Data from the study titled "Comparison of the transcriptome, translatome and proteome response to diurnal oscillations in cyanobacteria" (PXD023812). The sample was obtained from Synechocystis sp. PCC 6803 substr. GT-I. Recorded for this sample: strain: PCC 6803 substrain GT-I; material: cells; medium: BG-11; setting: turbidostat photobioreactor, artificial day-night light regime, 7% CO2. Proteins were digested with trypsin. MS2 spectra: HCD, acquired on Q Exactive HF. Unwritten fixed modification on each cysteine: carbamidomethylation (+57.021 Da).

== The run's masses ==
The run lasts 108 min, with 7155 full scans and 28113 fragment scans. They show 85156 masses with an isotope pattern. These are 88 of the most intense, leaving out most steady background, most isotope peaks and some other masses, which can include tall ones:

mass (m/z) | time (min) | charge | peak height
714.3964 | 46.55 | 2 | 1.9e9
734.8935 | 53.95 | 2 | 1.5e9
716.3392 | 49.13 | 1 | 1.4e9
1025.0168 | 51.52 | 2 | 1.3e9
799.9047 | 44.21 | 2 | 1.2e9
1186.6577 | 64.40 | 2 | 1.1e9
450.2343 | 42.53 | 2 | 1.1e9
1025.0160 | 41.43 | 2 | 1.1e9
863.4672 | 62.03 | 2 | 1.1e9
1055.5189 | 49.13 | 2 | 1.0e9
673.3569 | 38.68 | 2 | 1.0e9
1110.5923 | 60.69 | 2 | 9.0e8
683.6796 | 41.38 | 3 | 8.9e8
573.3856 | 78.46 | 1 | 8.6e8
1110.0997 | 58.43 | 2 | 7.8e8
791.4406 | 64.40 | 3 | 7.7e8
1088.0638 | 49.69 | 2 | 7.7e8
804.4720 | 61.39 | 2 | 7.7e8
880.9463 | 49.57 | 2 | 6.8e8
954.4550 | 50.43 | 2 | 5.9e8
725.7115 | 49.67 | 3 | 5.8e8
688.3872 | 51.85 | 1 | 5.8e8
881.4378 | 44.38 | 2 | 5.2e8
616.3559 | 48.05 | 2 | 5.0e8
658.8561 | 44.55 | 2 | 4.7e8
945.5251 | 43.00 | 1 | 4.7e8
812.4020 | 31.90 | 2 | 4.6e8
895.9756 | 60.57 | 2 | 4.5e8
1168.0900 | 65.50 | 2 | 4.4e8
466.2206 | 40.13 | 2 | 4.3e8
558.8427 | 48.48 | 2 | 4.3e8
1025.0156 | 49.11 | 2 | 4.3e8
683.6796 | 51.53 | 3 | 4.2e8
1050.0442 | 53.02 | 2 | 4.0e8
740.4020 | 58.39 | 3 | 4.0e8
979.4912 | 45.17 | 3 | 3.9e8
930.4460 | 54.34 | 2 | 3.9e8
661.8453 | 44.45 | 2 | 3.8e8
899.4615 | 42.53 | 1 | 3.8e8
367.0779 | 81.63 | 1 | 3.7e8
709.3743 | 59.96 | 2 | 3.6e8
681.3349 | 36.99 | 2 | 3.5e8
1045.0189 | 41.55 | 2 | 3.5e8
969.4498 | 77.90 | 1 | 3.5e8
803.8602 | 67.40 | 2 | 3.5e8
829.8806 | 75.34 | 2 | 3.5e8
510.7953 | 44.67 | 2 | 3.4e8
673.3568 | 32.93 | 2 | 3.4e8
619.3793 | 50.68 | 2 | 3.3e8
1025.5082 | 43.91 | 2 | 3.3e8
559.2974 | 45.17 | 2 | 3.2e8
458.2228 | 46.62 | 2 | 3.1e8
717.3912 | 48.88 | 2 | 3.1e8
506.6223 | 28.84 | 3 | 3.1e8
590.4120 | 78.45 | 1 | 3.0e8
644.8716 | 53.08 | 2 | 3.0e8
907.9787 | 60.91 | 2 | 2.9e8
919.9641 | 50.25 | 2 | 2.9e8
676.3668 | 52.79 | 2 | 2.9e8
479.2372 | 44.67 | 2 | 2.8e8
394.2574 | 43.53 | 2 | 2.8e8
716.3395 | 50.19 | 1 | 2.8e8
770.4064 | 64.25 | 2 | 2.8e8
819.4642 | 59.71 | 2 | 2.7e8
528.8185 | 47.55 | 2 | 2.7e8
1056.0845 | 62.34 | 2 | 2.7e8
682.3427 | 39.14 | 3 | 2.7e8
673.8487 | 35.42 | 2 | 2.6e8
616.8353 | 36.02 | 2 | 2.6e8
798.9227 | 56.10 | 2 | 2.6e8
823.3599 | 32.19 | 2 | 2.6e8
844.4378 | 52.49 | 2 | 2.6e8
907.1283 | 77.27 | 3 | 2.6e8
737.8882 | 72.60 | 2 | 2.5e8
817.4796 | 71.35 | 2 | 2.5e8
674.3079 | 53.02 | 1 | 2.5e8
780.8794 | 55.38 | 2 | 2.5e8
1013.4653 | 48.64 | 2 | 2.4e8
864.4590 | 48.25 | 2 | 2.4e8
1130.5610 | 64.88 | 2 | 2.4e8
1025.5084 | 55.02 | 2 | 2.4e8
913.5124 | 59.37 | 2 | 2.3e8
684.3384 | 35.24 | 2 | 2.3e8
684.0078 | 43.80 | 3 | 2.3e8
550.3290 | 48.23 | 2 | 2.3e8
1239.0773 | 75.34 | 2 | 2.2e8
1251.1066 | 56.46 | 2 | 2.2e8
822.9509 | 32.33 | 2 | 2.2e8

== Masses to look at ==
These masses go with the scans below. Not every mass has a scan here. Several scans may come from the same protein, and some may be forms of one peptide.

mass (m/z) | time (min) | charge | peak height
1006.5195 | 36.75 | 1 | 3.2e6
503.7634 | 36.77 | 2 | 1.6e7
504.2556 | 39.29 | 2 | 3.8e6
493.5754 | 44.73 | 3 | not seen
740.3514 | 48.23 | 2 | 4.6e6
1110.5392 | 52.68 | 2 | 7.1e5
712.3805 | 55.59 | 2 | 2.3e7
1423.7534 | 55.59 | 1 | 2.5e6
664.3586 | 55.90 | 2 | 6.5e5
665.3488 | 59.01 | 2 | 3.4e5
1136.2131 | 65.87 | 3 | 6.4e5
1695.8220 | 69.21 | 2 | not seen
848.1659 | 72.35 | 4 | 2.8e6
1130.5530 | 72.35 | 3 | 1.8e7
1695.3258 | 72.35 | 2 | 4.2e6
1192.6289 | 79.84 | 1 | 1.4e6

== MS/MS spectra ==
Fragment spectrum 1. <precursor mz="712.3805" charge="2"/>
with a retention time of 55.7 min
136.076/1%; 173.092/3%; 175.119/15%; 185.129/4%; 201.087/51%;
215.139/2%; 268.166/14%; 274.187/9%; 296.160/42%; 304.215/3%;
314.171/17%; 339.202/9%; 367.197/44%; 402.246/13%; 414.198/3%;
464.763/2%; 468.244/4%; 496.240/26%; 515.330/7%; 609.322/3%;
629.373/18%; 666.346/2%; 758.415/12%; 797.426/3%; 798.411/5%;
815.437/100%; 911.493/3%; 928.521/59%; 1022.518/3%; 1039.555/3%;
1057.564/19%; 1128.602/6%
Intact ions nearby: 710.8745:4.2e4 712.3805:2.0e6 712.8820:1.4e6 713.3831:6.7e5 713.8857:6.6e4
Top hit: (-17.03)-QAIAELGENIQVR
Match confidence: high, 99%
Protein: Elongation factor Ts (tsf, P74070)
Annotation: 175.119 y1 | 274.187 y2 | 402.246 y3 | 515.330 y4 | 629.373 y5 | 758.415 y6 | 815.437 y7 | 928.521 y8 | 464.763 y8^2 | 1057.564 y9 | 1128.602 y10 | 296.160 b3 | 367.197 b4 | 496.240 b5 | 609.322 b6 | 666.346 b7 | 1022.518 b10 | 797.426 y7-18 | 798.411 y7-17 | 911.493 y8-17 | 1039.555 y9-18 | 268.166 a3 | 339.202 a4 | 468.244 a5 | 173.092 int(AE-28) | 185.129 int(AI) | 201.087 int(AE) | 314.171 int(IAE) | 414.198 int(LGEN)

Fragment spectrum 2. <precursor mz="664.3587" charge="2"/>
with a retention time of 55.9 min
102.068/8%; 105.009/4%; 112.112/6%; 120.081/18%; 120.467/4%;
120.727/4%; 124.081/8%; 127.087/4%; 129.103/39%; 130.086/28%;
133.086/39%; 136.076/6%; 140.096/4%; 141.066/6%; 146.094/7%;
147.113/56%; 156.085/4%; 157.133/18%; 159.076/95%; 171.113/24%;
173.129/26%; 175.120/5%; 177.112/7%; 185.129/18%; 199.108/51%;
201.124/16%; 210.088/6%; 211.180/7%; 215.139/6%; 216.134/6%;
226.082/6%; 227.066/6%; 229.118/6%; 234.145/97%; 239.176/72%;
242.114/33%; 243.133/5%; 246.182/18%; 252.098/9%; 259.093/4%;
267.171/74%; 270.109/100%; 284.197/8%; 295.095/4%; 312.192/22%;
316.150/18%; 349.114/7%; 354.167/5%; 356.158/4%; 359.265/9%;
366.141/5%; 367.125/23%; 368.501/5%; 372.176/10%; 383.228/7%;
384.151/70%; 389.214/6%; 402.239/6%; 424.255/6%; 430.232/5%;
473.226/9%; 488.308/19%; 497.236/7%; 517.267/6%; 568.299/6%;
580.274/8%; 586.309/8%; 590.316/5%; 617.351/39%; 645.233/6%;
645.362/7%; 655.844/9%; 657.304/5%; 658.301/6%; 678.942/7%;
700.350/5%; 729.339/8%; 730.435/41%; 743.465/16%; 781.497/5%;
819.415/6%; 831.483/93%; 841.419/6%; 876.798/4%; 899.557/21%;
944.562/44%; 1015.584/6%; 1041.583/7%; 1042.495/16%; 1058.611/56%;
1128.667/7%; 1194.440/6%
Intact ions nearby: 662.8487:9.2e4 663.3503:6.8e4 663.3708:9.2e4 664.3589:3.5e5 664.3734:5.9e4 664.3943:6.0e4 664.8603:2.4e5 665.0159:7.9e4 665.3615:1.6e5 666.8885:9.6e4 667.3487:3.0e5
Top hit: (+26.02)-DQNLTIEELVK
Match confidence: medium, 70%
Protein: Elongation factor Ts (tsf, P74070), if the peptide is right
Annotation: 147.113 y1 | 246.182 y2 | 359.265 y3 | 488.308 y4 | 617.351 y5 | 730.435 y6 | 831.483 y7 | 944.562 y8 | 1058.611 y9 | 270.109 b2 | 384.151 b3 | 497.236 b4 | 129.103 y1-18 | 130.086 y1-17 | 1041.583 y9-17 | 252.098 b2-18 | 366.141 b3-18 | 367.125 b3-17 | 580.274 b5-18 | 242.114 a2 | 356.158 a3 | 655.844 precursor-17^2 | 215.139 int(LT) | 243.133 int(IE) | 259.093 int(EE) | 354.167 int(IEE-18) | 372.176 int(IEE) | 473.226 int(TIEE)

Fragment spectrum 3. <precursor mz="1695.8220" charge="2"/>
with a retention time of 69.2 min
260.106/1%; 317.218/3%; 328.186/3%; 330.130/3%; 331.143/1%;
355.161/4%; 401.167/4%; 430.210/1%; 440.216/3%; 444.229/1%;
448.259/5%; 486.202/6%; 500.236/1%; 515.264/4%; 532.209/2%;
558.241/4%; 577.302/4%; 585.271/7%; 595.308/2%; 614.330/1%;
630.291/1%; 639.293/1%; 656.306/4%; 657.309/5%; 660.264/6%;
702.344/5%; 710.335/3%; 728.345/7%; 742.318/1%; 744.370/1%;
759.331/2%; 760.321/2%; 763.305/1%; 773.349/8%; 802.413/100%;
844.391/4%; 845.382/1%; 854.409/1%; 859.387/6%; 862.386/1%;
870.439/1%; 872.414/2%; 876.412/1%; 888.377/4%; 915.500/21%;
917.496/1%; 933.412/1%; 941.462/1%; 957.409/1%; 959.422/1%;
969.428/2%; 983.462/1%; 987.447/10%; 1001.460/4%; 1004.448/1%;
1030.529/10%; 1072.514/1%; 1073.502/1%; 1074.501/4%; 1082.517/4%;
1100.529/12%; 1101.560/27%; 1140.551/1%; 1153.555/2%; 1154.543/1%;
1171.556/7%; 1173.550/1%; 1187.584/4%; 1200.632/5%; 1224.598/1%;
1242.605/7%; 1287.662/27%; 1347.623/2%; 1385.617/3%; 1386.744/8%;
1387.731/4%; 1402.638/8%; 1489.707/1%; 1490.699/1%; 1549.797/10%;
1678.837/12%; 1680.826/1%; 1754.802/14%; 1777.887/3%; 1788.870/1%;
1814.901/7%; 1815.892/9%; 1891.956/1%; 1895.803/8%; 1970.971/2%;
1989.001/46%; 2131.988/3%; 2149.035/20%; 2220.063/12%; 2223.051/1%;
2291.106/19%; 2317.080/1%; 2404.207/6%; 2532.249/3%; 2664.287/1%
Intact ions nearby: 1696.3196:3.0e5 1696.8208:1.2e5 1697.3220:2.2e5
Top hit: DLVN(+0.98)DVAMQIAACPNVEYVSVADIPQEMVAK
Match confidence: fairly high, 95%
Protein: Elongation factor Ts (tsf, P74070)
Annotation: 317.218 y3 | 448.259 y4 | 577.302 y5 | 802.413 y7 | 915.500 y8 | 1030.529 y9 | 1101.560 y10 | 1200.632 y11 | 1287.662 y12 | 1386.744 y13 | 1549.797 y14 | 1678.837 y15 | 1891.956 y17 | 1989.001 y18 | 2149.035 y19 | 2220.063 y20 | 2291.106 y21 | 2404.207 y22 | 2532.249 y23 | 328.186 b3 | 558.241 b5 | 657.309 b6 | 728.345 b7 | 859.387 b8 | 987.447 b9 | 1100.529 b10 | 1171.556 b11 | 1242.605 b12 | 1402.638 b13 | 2131.988 y19-17 | 639.293 b6-18 | 710.335 b7-18 | 969.428 b9-18 | 1082.517 b10-18 | 1153.555 b11-18 | 1154.543 b11-17 | 1224.598 b12-18 | 1385.617 b13-17 | 260.106 int(MQ) | 330.130 int(VN(+0.98)D) | 331.143 int(AMQ) | 355.161 int(PQE) | 401.167 int(N(+0.98)DVA) | 430.210 int(VAMQ) | 440.216 int(PNVE) | 444.229 int(AMQI) | 486.202 int(PQEM) | 585.271 int(PQEMV) | 656.306 int(PQEMVA) | 702.344 int(PNVEYV)

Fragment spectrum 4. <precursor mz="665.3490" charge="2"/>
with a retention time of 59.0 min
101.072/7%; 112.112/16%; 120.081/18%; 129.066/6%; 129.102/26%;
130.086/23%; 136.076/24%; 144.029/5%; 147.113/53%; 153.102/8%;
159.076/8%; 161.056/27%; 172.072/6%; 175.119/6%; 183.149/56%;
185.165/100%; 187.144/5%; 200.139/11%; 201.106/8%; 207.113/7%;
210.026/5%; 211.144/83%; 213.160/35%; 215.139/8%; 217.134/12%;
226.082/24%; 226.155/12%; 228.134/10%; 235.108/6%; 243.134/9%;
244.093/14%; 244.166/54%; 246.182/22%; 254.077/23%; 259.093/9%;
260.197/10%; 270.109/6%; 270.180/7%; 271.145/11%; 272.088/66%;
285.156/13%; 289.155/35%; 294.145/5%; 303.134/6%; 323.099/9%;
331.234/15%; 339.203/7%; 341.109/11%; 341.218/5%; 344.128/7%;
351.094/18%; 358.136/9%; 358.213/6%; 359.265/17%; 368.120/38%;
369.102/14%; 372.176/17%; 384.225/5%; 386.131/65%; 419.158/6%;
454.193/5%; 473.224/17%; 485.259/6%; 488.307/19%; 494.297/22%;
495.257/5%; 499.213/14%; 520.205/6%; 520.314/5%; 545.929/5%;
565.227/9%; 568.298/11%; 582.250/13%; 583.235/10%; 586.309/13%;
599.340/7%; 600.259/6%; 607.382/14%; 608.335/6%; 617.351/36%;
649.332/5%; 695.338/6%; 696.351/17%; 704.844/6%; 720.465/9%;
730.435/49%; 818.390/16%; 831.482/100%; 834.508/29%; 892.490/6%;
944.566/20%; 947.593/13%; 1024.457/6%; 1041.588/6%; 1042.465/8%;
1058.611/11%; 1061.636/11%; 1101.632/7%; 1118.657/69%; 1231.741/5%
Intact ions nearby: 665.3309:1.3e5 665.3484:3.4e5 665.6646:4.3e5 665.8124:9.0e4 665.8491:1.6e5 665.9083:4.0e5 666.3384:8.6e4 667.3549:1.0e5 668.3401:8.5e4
Top hit: (+27.99)-DQNLTIEELVK
Match confidence: medium, 75%
Protein: Elongation factor Ts (tsf, P74070), if the peptide is right
Annotation: 147.113 y1 | 246.182 y2 | 359.265 y3 | 488.307 y4 | 617.351 y5 | 730.435 y6 | 831.482 y7 | 944.566 y8 | 1058.611 y9 | 144.029 b1 | 272.088 b2 | 386.131 b3 | 499.213 b4 | 600.259 b5 | 129.102 y1-18 | 130.086 y1-17 | 599.340 y5-18 | 1041.588 y9-17 | 254.077 b2-18 | 368.120 b3-18 | 369.102 b3-17 | 582.250 b5-18 | 583.235 b5-17 | 695.338 b6-18 | 244.093 a2 | 358.136 a3 | 372.176 int(IEE) | 473.224 int(TIEE) | 485.259 int(IEEL) | 101.072 Imm-Q

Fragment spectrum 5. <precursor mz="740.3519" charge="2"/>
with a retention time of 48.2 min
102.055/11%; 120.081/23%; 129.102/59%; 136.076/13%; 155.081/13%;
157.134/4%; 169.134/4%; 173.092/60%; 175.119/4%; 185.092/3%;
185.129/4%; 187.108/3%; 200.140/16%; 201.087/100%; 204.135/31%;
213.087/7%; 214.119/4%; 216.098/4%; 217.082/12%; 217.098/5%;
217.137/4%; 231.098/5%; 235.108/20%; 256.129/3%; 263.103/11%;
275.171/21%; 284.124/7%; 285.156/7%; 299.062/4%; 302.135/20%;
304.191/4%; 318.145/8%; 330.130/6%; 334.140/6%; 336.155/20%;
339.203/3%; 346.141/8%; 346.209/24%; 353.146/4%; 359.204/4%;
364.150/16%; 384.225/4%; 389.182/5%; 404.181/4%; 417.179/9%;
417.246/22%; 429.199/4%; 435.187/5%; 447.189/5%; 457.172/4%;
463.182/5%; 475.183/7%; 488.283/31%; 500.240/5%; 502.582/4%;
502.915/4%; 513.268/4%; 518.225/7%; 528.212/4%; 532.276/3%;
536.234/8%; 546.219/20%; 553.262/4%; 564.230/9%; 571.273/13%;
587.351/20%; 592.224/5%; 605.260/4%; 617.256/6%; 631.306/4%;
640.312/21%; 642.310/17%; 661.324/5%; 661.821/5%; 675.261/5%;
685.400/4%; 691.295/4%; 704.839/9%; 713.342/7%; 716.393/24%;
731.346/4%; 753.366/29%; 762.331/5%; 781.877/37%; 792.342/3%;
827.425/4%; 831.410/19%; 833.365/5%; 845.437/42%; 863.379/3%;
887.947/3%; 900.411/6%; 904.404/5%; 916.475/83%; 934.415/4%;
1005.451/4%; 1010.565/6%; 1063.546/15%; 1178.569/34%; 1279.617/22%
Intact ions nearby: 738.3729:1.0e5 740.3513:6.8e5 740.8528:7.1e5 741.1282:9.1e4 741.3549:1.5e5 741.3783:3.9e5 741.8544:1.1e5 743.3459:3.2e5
Top hit: AETN(+0.98)FAEEVAAAAKG
Match confidence: high, 99%
Protein: Elongation factor Ts (tsf, P74070)
Annotation: 204.135 y2 | 275.171 y3 | 346.209 y4 | 417.246 y5 | 488.283 y6 | 587.351 y7 | 716.393 y8 | 845.437 y9 | 916.475 y10 | 1063.546 y11 | 532.276 y11^2 | 1178.569 y12 | 1279.617 y13 | 640.312 y13^2 | 704.839 y14^2 | 201.087 b2 | 302.135 b3 | 564.230 b5 | 187.108 y2-17 | 827.425 y9-18 | 631.306 y13-18^2 | 284.124 b3-18 | 546.219 b5-18 | 617.256 b6-18 | 173.092 a2 | 536.234 a5 | 731.346 precursor-18^2 | 200.140 int(AK) | 213.087 int(ET-18) | 214.119 int(AAA) | 217.082 int(TN(+0.98)) | 231.098 int(ET) | 235.108 int(N(+0.98)F-28) | 263.103 int(N(+0.98)F) | 285.156 int(AAAA) | 330.130 int(AEE) | 334.140 int(N(+0.98)FA) | 346.141 int(TN(+0.98)F-18) | 364.150 int(TN(+0.98)F) | 429.199 int(AEEV) | 435.187 int(TN(+0.98)FA) | 463.182 int(N(+0.98)FAE) | 102.055 Imm-E | 120.081 Imm-F

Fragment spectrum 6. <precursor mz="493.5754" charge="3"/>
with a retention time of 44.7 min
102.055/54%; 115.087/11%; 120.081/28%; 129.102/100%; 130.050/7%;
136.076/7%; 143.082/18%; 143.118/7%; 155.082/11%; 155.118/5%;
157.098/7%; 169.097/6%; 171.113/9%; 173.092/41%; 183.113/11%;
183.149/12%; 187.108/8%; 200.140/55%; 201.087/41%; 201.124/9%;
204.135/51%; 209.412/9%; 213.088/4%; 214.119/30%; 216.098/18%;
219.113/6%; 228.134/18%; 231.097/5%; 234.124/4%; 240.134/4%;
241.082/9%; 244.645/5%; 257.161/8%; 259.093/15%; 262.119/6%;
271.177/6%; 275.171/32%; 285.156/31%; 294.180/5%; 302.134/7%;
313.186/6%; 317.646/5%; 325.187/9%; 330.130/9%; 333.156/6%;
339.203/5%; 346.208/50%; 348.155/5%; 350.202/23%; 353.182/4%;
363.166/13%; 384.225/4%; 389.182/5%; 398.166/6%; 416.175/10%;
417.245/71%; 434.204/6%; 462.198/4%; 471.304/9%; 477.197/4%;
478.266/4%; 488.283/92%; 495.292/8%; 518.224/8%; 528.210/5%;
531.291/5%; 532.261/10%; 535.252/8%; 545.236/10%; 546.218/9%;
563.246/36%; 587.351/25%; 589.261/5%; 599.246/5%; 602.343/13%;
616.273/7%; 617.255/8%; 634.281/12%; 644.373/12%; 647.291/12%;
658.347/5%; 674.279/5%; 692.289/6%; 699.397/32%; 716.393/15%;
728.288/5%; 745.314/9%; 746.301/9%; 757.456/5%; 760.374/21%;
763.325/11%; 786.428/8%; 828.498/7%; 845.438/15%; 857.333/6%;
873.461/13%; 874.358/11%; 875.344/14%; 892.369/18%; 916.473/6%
Compared with scan 5, this peptide measures about 0.98 Da lighter. Recurring here: that scan's y3, y4, y5, y6, y7, y8, y9 and y10. Moved by the same mass: that scan's b5 to 563.246.
Top hit: AETNFAEEVAAAAKG
Match confidence: high, 99%
Protein: Elongation factor Ts (tsf, P74070)
Annotation: 204.135 y2 | 275.171 y3 | 346.208 y4 | 417.245 y5 | 488.283 y6 | 244.645 y6^2 | 587.351 y7 | 294.180 y7^2 | 716.393 y8 | 845.438 y9 | 916.473 y10 | 201.087 b2 | 302.134 b3 | 416.175 b4 | 563.246 b5 | 634.281 b6 | 763.325 b7 | 892.369 b8 | 187.108 y2-17 | 257.161 y3-18 | 398.166 b4-18 | 545.236 b5-18 | 546.218 b5-17 | 616.273 b6-18 | 617.255 b6-17 | 745.314 b7-18 | 746.301 b7-17 | 874.358 b8-18 | 875.344 b8-17 | 173.092 a2 | 535.252 a5 | 115.087 int(AA-28) | 143.082 int(AA) | 143.118 int(VA-28) | 171.113 int(VA) | 200.140 int(AK) | 213.088 int(ET-18) | 214.119 int(AAA) | 216.098 int(TN) | 219.113 int(FA) | 231.097 int(ET) | 234.124 int(NF-28) | 241.082 int(EE-18) | 259.093 int(EE) | 262.119 int(NF) | 271.177 int(AAK) | 285.156 int(AAAA) | 313.186 int(VAAA) | 330.130 int(AEE) | 333.156 int(NFA) | 348.155 int(FAE) | 363.166 int(TNF) | 434.204 int(TNFA) | 462.198 int(NFAE) | 477.197 int(FAEE) | 102.055 Imm-E | 120.081 Imm-F

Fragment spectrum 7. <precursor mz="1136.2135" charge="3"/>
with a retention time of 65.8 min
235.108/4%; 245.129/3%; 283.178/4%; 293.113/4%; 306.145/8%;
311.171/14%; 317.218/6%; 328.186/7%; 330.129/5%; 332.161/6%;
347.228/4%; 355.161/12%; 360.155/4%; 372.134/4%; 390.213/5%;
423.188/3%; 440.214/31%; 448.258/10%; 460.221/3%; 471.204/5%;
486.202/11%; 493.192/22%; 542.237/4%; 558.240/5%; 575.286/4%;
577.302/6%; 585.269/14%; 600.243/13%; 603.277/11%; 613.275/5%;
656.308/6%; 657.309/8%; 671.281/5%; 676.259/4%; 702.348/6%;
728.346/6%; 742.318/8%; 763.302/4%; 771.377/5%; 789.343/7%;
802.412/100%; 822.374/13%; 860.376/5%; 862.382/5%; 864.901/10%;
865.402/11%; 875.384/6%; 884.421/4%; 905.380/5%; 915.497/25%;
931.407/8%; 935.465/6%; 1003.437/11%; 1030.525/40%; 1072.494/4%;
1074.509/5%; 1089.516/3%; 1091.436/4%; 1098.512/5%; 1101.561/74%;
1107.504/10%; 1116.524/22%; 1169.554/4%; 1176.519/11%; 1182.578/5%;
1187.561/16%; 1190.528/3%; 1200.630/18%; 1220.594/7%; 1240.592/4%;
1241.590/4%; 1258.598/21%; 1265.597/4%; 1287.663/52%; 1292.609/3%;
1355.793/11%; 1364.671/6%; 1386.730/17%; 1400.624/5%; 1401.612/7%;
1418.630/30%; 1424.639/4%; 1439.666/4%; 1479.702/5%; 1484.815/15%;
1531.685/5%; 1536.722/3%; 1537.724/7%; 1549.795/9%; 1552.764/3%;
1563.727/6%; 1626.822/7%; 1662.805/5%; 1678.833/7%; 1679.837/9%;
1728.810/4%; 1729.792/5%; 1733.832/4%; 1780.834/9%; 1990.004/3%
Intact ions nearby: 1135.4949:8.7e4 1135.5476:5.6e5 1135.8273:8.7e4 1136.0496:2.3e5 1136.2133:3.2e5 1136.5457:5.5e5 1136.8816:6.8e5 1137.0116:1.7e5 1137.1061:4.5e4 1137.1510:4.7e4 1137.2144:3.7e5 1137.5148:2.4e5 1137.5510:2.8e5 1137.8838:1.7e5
Relative to scan 3, this peptide measures about 15.99 Da heavier. Shared peaks include that scan's y8, y9, y10, y11, y12, y13, y14 and y15. Moved by the same mass: that scan's b8 to 875.384, b9 to 1003.437, b10 to 1116.524, b11 to 1187.561, b12 to 1258.598.
Top hit: DLVN(+0.98)DVAM(+15.99)QIAACPNVEYVSVADIPQEMVAK
Match confidence: fairly high, 95%
Protein: Elongation factor Ts (tsf, P74070)
Annotation: 317.218 y3 | 448.258 y4 | 577.302 y5 | 802.412 y7 | 915.497 y8 | 1030.525 y9 | 1101.561 y10 | 1200.630 y11 | 1287.663 y12 | 1386.730 y13 | 1549.795 y14 | 1678.833 y15 | 328.186 b3 | 558.240 b5 | 657.309 b6 | 728.346 b7 | 875.384 b8 | 1003.437 b9 | 1116.524 b10 | 1187.561 b11 | 1258.598 b12 | 1418.630 b13 | 1098.512 b10-18 | 1169.554 b11-18 | 1240.592 b12-18 | 1400.624 b13-18 | 1401.612 b13-17 | 293.113 int(EY) | 311.171 int(PNV) | 330.129 int(VN(+0.98)D) | 355.161 int(PQE) | 372.134 int(CPN) | 440.214 int(PNVE) | 460.221 int(AM(+15.99)QI) | 471.204 int(CPNV) | 486.202 int(PQEM) | 585.269 int(PQEMV) | 603.277 int(PNVEY) | 656.308 int(PQEMVA) | 702.348 int(PNVEYV) | 1241.590 b12-18 13C | 1679.837 y15 13C

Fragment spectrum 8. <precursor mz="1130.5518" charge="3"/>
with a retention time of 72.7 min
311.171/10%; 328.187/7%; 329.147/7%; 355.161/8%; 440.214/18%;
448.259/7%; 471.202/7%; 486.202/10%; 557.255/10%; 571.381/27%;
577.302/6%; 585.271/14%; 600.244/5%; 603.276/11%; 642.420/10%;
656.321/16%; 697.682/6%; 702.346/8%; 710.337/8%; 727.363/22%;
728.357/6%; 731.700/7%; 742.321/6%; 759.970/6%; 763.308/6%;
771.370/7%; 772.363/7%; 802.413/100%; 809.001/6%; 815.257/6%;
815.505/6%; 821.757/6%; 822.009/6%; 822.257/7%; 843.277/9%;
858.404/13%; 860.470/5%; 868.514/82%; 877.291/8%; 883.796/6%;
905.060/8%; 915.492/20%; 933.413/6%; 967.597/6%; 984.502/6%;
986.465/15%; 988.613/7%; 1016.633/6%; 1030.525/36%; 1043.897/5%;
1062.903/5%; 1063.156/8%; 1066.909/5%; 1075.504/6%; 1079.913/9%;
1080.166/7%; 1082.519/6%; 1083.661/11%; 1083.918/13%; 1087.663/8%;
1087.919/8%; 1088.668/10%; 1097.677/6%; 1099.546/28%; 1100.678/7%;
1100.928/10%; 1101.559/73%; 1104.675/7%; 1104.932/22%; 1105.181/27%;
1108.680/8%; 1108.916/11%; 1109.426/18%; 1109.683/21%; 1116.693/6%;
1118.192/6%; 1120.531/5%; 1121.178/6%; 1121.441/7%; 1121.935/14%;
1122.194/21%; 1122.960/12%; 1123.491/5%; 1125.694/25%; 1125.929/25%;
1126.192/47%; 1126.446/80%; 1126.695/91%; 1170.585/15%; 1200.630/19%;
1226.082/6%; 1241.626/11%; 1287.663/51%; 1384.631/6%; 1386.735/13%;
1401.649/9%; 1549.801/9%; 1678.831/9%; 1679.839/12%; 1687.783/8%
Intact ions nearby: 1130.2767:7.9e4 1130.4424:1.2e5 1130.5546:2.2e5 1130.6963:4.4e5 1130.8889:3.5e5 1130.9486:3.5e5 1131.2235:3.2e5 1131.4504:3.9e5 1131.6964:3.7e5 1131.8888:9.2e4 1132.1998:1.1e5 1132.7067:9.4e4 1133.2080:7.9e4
Compared with scan 3, this peptide measures about 1.00 Da lighter. Shared peaks include scan 3's y8, y9, y10, y11, y12, y13, y14 and y15. Moved by the same mass: scan 3's b5 to 557.255, b6 to 656.321, b7 to 727.363, b8 to 858.404, b9 to 986.465.
Top hit: DLVNDVAMQIAACPNVEYVSVADIPQEMVAK
Match confidence: high, 99%
Protein: Elongation factor Ts (tsf, P74070)
Annotation: 448.259 y4 | 577.302 y5 | 802.413 y7 | 915.492 y8 | 1030.525 y9 | 1101.559 y10 | 1200.630 y11 | 1287.663 y12 | 1386.735 y13 | 1549.801 y14 | 1678.831 y15 | 328.187 b3 | 557.255 b5 | 656.321 b6 | 727.363 b7 | 858.404 b8 | 986.465 b9 | 1099.546 b10 | 1170.585 b11 | 1241.626 b12 | 1401.649 b13 | 710.337 b7-17 | 1082.519 b10-17 | 1384.631 b13-17 | 311.171 int(PNV) | 329.147 int(VND) | 355.161 int(PQE) | 440.214 int(PNVE) | 471.202 int(CPNV) | 486.202 int(PQEM) | 585.271 int(PQEMV) | 603.276 int(PNVEY) | 702.346 int(PNVEYV) | 1679.839 y15 13C

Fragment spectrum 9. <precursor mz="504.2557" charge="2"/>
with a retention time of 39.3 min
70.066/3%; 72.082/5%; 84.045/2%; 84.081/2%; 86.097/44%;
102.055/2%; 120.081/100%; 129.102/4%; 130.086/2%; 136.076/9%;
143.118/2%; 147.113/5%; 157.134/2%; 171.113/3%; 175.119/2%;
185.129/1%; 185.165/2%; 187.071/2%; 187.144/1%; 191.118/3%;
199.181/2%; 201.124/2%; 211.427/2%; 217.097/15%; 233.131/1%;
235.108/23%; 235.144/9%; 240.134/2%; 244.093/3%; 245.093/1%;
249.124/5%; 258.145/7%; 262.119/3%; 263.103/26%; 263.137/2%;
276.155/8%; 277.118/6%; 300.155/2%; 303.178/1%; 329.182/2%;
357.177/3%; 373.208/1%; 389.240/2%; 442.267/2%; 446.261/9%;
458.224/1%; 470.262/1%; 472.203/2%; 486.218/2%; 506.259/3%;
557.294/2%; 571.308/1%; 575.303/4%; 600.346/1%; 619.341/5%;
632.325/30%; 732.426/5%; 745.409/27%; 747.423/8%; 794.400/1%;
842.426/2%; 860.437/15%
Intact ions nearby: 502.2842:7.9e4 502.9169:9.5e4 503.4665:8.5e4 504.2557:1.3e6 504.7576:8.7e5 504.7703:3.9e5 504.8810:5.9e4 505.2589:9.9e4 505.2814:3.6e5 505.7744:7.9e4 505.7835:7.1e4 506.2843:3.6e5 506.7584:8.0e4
Top hit: FN(+0.98)LGEGIEK
Match confidence: high, 99%
Protein: Elongation factor Ts (tsf, P74070)
Annotation: 147.113 y1 | 276.155 y2 | 389.240 y3 | 446.261 y4 | 575.303 y5 | 632.325 y6 | 745.409 y7 | 373.208 y7^2 | 860.437 y8 | 263.103 b2 | 129.102 y1-18 | 130.086 y1-17 | 258.145 y2-18 | 557.294 y5-18 | 842.426 y8-18 | 245.093 b2-18 | 235.108 a2 | 143.118 int(LG-28) | 171.113 int(LG) | 187.071 int(GE) | 244.093 int(GEG) | 300.155 int(LGE) | 357.177 int(LGEG) | 84.045 Imm-E-18 | 84.081 Imm-K-17 | 86.097 Imm-L/I | 102.055 Imm-E | 120.081 Imm-F

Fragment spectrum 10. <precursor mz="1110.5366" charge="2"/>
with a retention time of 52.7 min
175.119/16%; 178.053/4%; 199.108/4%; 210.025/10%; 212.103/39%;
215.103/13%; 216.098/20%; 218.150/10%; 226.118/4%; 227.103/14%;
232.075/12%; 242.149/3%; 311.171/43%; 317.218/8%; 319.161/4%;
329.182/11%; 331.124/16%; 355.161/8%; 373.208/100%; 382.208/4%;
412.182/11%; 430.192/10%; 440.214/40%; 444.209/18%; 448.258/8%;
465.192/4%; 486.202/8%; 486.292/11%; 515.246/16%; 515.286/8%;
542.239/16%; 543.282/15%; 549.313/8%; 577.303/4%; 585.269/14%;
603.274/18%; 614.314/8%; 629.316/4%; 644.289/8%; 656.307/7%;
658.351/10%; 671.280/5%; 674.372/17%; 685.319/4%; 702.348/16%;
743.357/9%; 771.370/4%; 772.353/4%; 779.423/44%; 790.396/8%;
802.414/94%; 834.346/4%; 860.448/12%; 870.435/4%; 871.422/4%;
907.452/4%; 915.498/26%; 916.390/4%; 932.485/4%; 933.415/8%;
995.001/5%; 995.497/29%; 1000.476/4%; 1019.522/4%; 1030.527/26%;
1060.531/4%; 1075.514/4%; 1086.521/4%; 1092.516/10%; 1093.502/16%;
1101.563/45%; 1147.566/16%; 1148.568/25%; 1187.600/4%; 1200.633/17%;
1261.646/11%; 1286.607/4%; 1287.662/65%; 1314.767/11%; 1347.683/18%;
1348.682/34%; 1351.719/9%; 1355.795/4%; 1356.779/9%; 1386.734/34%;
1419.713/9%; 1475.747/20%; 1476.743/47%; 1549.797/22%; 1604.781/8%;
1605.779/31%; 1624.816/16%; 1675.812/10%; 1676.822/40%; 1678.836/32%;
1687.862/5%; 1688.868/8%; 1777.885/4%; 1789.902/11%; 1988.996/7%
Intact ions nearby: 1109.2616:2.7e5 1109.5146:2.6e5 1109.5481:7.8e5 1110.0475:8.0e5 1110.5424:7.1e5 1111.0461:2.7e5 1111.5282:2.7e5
Against scan 8, this peptide measures about 1169.57 Da lighter. The peaks in common include scan 8's y8, y9, y10, y11, y12, y13, y14 and y15. Moved by the same mass: that scan's b13 to 232.075 (b2 here).
Top hit: ACPNVEYVSVADIPQEMVAK
Match confidence: high, 99%
Protein: Elongation factor Ts (tsf, P74070)
Annotation: 218.150 y2 | 317.218 y3 | 448.258 y4 | 577.303 y5 | 802.414 y7 | 915.498 y8 | 1030.527 y9 | 1101.563 y10 | 1200.633 y11 | 1287.662 y12 | 1386.734 y13 | 1549.797 y14 | 1678.836 y15 | 1988.996 y18 | 995.001 y18^2 | 232.075 b2 | 542.239 b5 | 671.280 b6 | 834.346 b7 | 933.415 b8 | 916.390 b8-17 | 311.171 int(PNV) | 355.161 int(PQE) | 440.214 int(PNVE) | 486.202 int(PQEM) | 585.269 int(PQEMV) | 603.274 int(PNVEY) | 656.307 int(PQEMVA) | 702.348 int(PNVEYV)

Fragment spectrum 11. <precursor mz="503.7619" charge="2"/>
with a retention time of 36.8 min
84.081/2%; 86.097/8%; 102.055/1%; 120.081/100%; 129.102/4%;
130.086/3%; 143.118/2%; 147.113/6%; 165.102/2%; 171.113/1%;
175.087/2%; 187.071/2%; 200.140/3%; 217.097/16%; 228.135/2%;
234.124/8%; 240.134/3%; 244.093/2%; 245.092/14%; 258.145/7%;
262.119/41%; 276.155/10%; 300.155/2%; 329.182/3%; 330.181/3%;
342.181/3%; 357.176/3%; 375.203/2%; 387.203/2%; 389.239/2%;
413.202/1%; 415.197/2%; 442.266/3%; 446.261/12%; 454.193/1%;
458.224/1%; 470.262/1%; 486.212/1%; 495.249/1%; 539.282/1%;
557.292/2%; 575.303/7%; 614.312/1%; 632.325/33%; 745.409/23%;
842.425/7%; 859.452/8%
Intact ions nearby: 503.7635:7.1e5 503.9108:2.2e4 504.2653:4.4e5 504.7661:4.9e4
Against scan 9, this peptide measures about 0.99 Da lighter. The peaks in common include scan 9's y1, y2, y3, y4, y5, y6 and y7. Shifted by that mass: scan 9's b2 to 262.119, y8 to 859.452.
Top hit: FNLGEGIEK
Match confidence: high, 99%
Protein: Elongation factor Ts (tsf, P74070)
Annotation: 147.113 y1 | 276.155 y2 | 389.239 y3 | 446.261 y4 | 575.303 y5 | 632.325 y6 | 745.409 y7 | 859.452 y8 | 262.119 b2 | 375.203 b3 | 129.102 y1-18 | 130.086 y1-17 | 258.145 y2-18 | 557.292 y5-18 | 614.312 y6-18 | 842.425 y8-17 | 245.092 b2-17 | 415.197 b4-17 | 234.124 a2 | 495.249 precursor-17^2 | 143.118 int(LG-28) | 171.113 int(LG) | 187.071 int(GE) | 200.140 int(NL-28) | 228.135 int(NL) | 244.093 int(GEG) | 300.155 int(LGE) | 357.176 int(LGEG) | 84.081 Imm-K-17 | 86.097 Imm-L/I | 102.055 Imm-E | 120.081 Imm-F

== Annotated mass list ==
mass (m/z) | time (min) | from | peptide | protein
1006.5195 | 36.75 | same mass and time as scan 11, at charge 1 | FNLGEGIEK | tsf
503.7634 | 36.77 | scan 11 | FNLGEGIEK | tsf
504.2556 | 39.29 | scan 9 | FN(+0.98)LGEGIEK | tsf
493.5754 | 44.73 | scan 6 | AETNFAEEVAAAAKG | tsf
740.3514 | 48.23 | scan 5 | AETN(+0.98)FAEEVAAAAKG | tsf
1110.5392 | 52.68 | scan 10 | ACPNVEYVSVADIPQEMVAK | tsf
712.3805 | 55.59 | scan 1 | (-17.03)-QAIAELGENIQVR | tsf
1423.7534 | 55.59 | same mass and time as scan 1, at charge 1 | (-17.03)-QAIAELGENIQVR | tsf
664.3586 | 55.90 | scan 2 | (+26.02)-DQNLTIEELVK (uncertain) | tsf, if the peptide is right
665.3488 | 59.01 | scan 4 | (+27.99)-DQNLTIEELVK (uncertain) | tsf, if the peptide is right
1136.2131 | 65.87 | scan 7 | DLVN(+0.98)DVAM(+15.99)QIAACPNVEYVSVADIPQEMVAK | tsf
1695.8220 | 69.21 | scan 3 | DLVN(+0.98)DVAMQIAACPNVEYVSVADIPQEMVAK | tsf
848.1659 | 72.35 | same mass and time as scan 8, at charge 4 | DLVNDVAMQIAACPNVEYVSVADIPQEMVAK | tsf
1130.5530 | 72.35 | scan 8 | DLVNDVAMQIAACPNVEYVSVADIPQEMVAK | tsf
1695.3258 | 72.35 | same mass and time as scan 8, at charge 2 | DLVNDVAMQIAACPNVEYVSVADIPQEMVAK | tsf
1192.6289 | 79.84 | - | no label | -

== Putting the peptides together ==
- Scans 1, 3, 5, 6, 7, 8, 9, 10 and 11: 5 peptides of Elongation factor Ts (tsf, P74070). These scans cover residues 93-123, 178-190 and 195-218 of its 218 residues. Scans 2 and 4 may belong here too.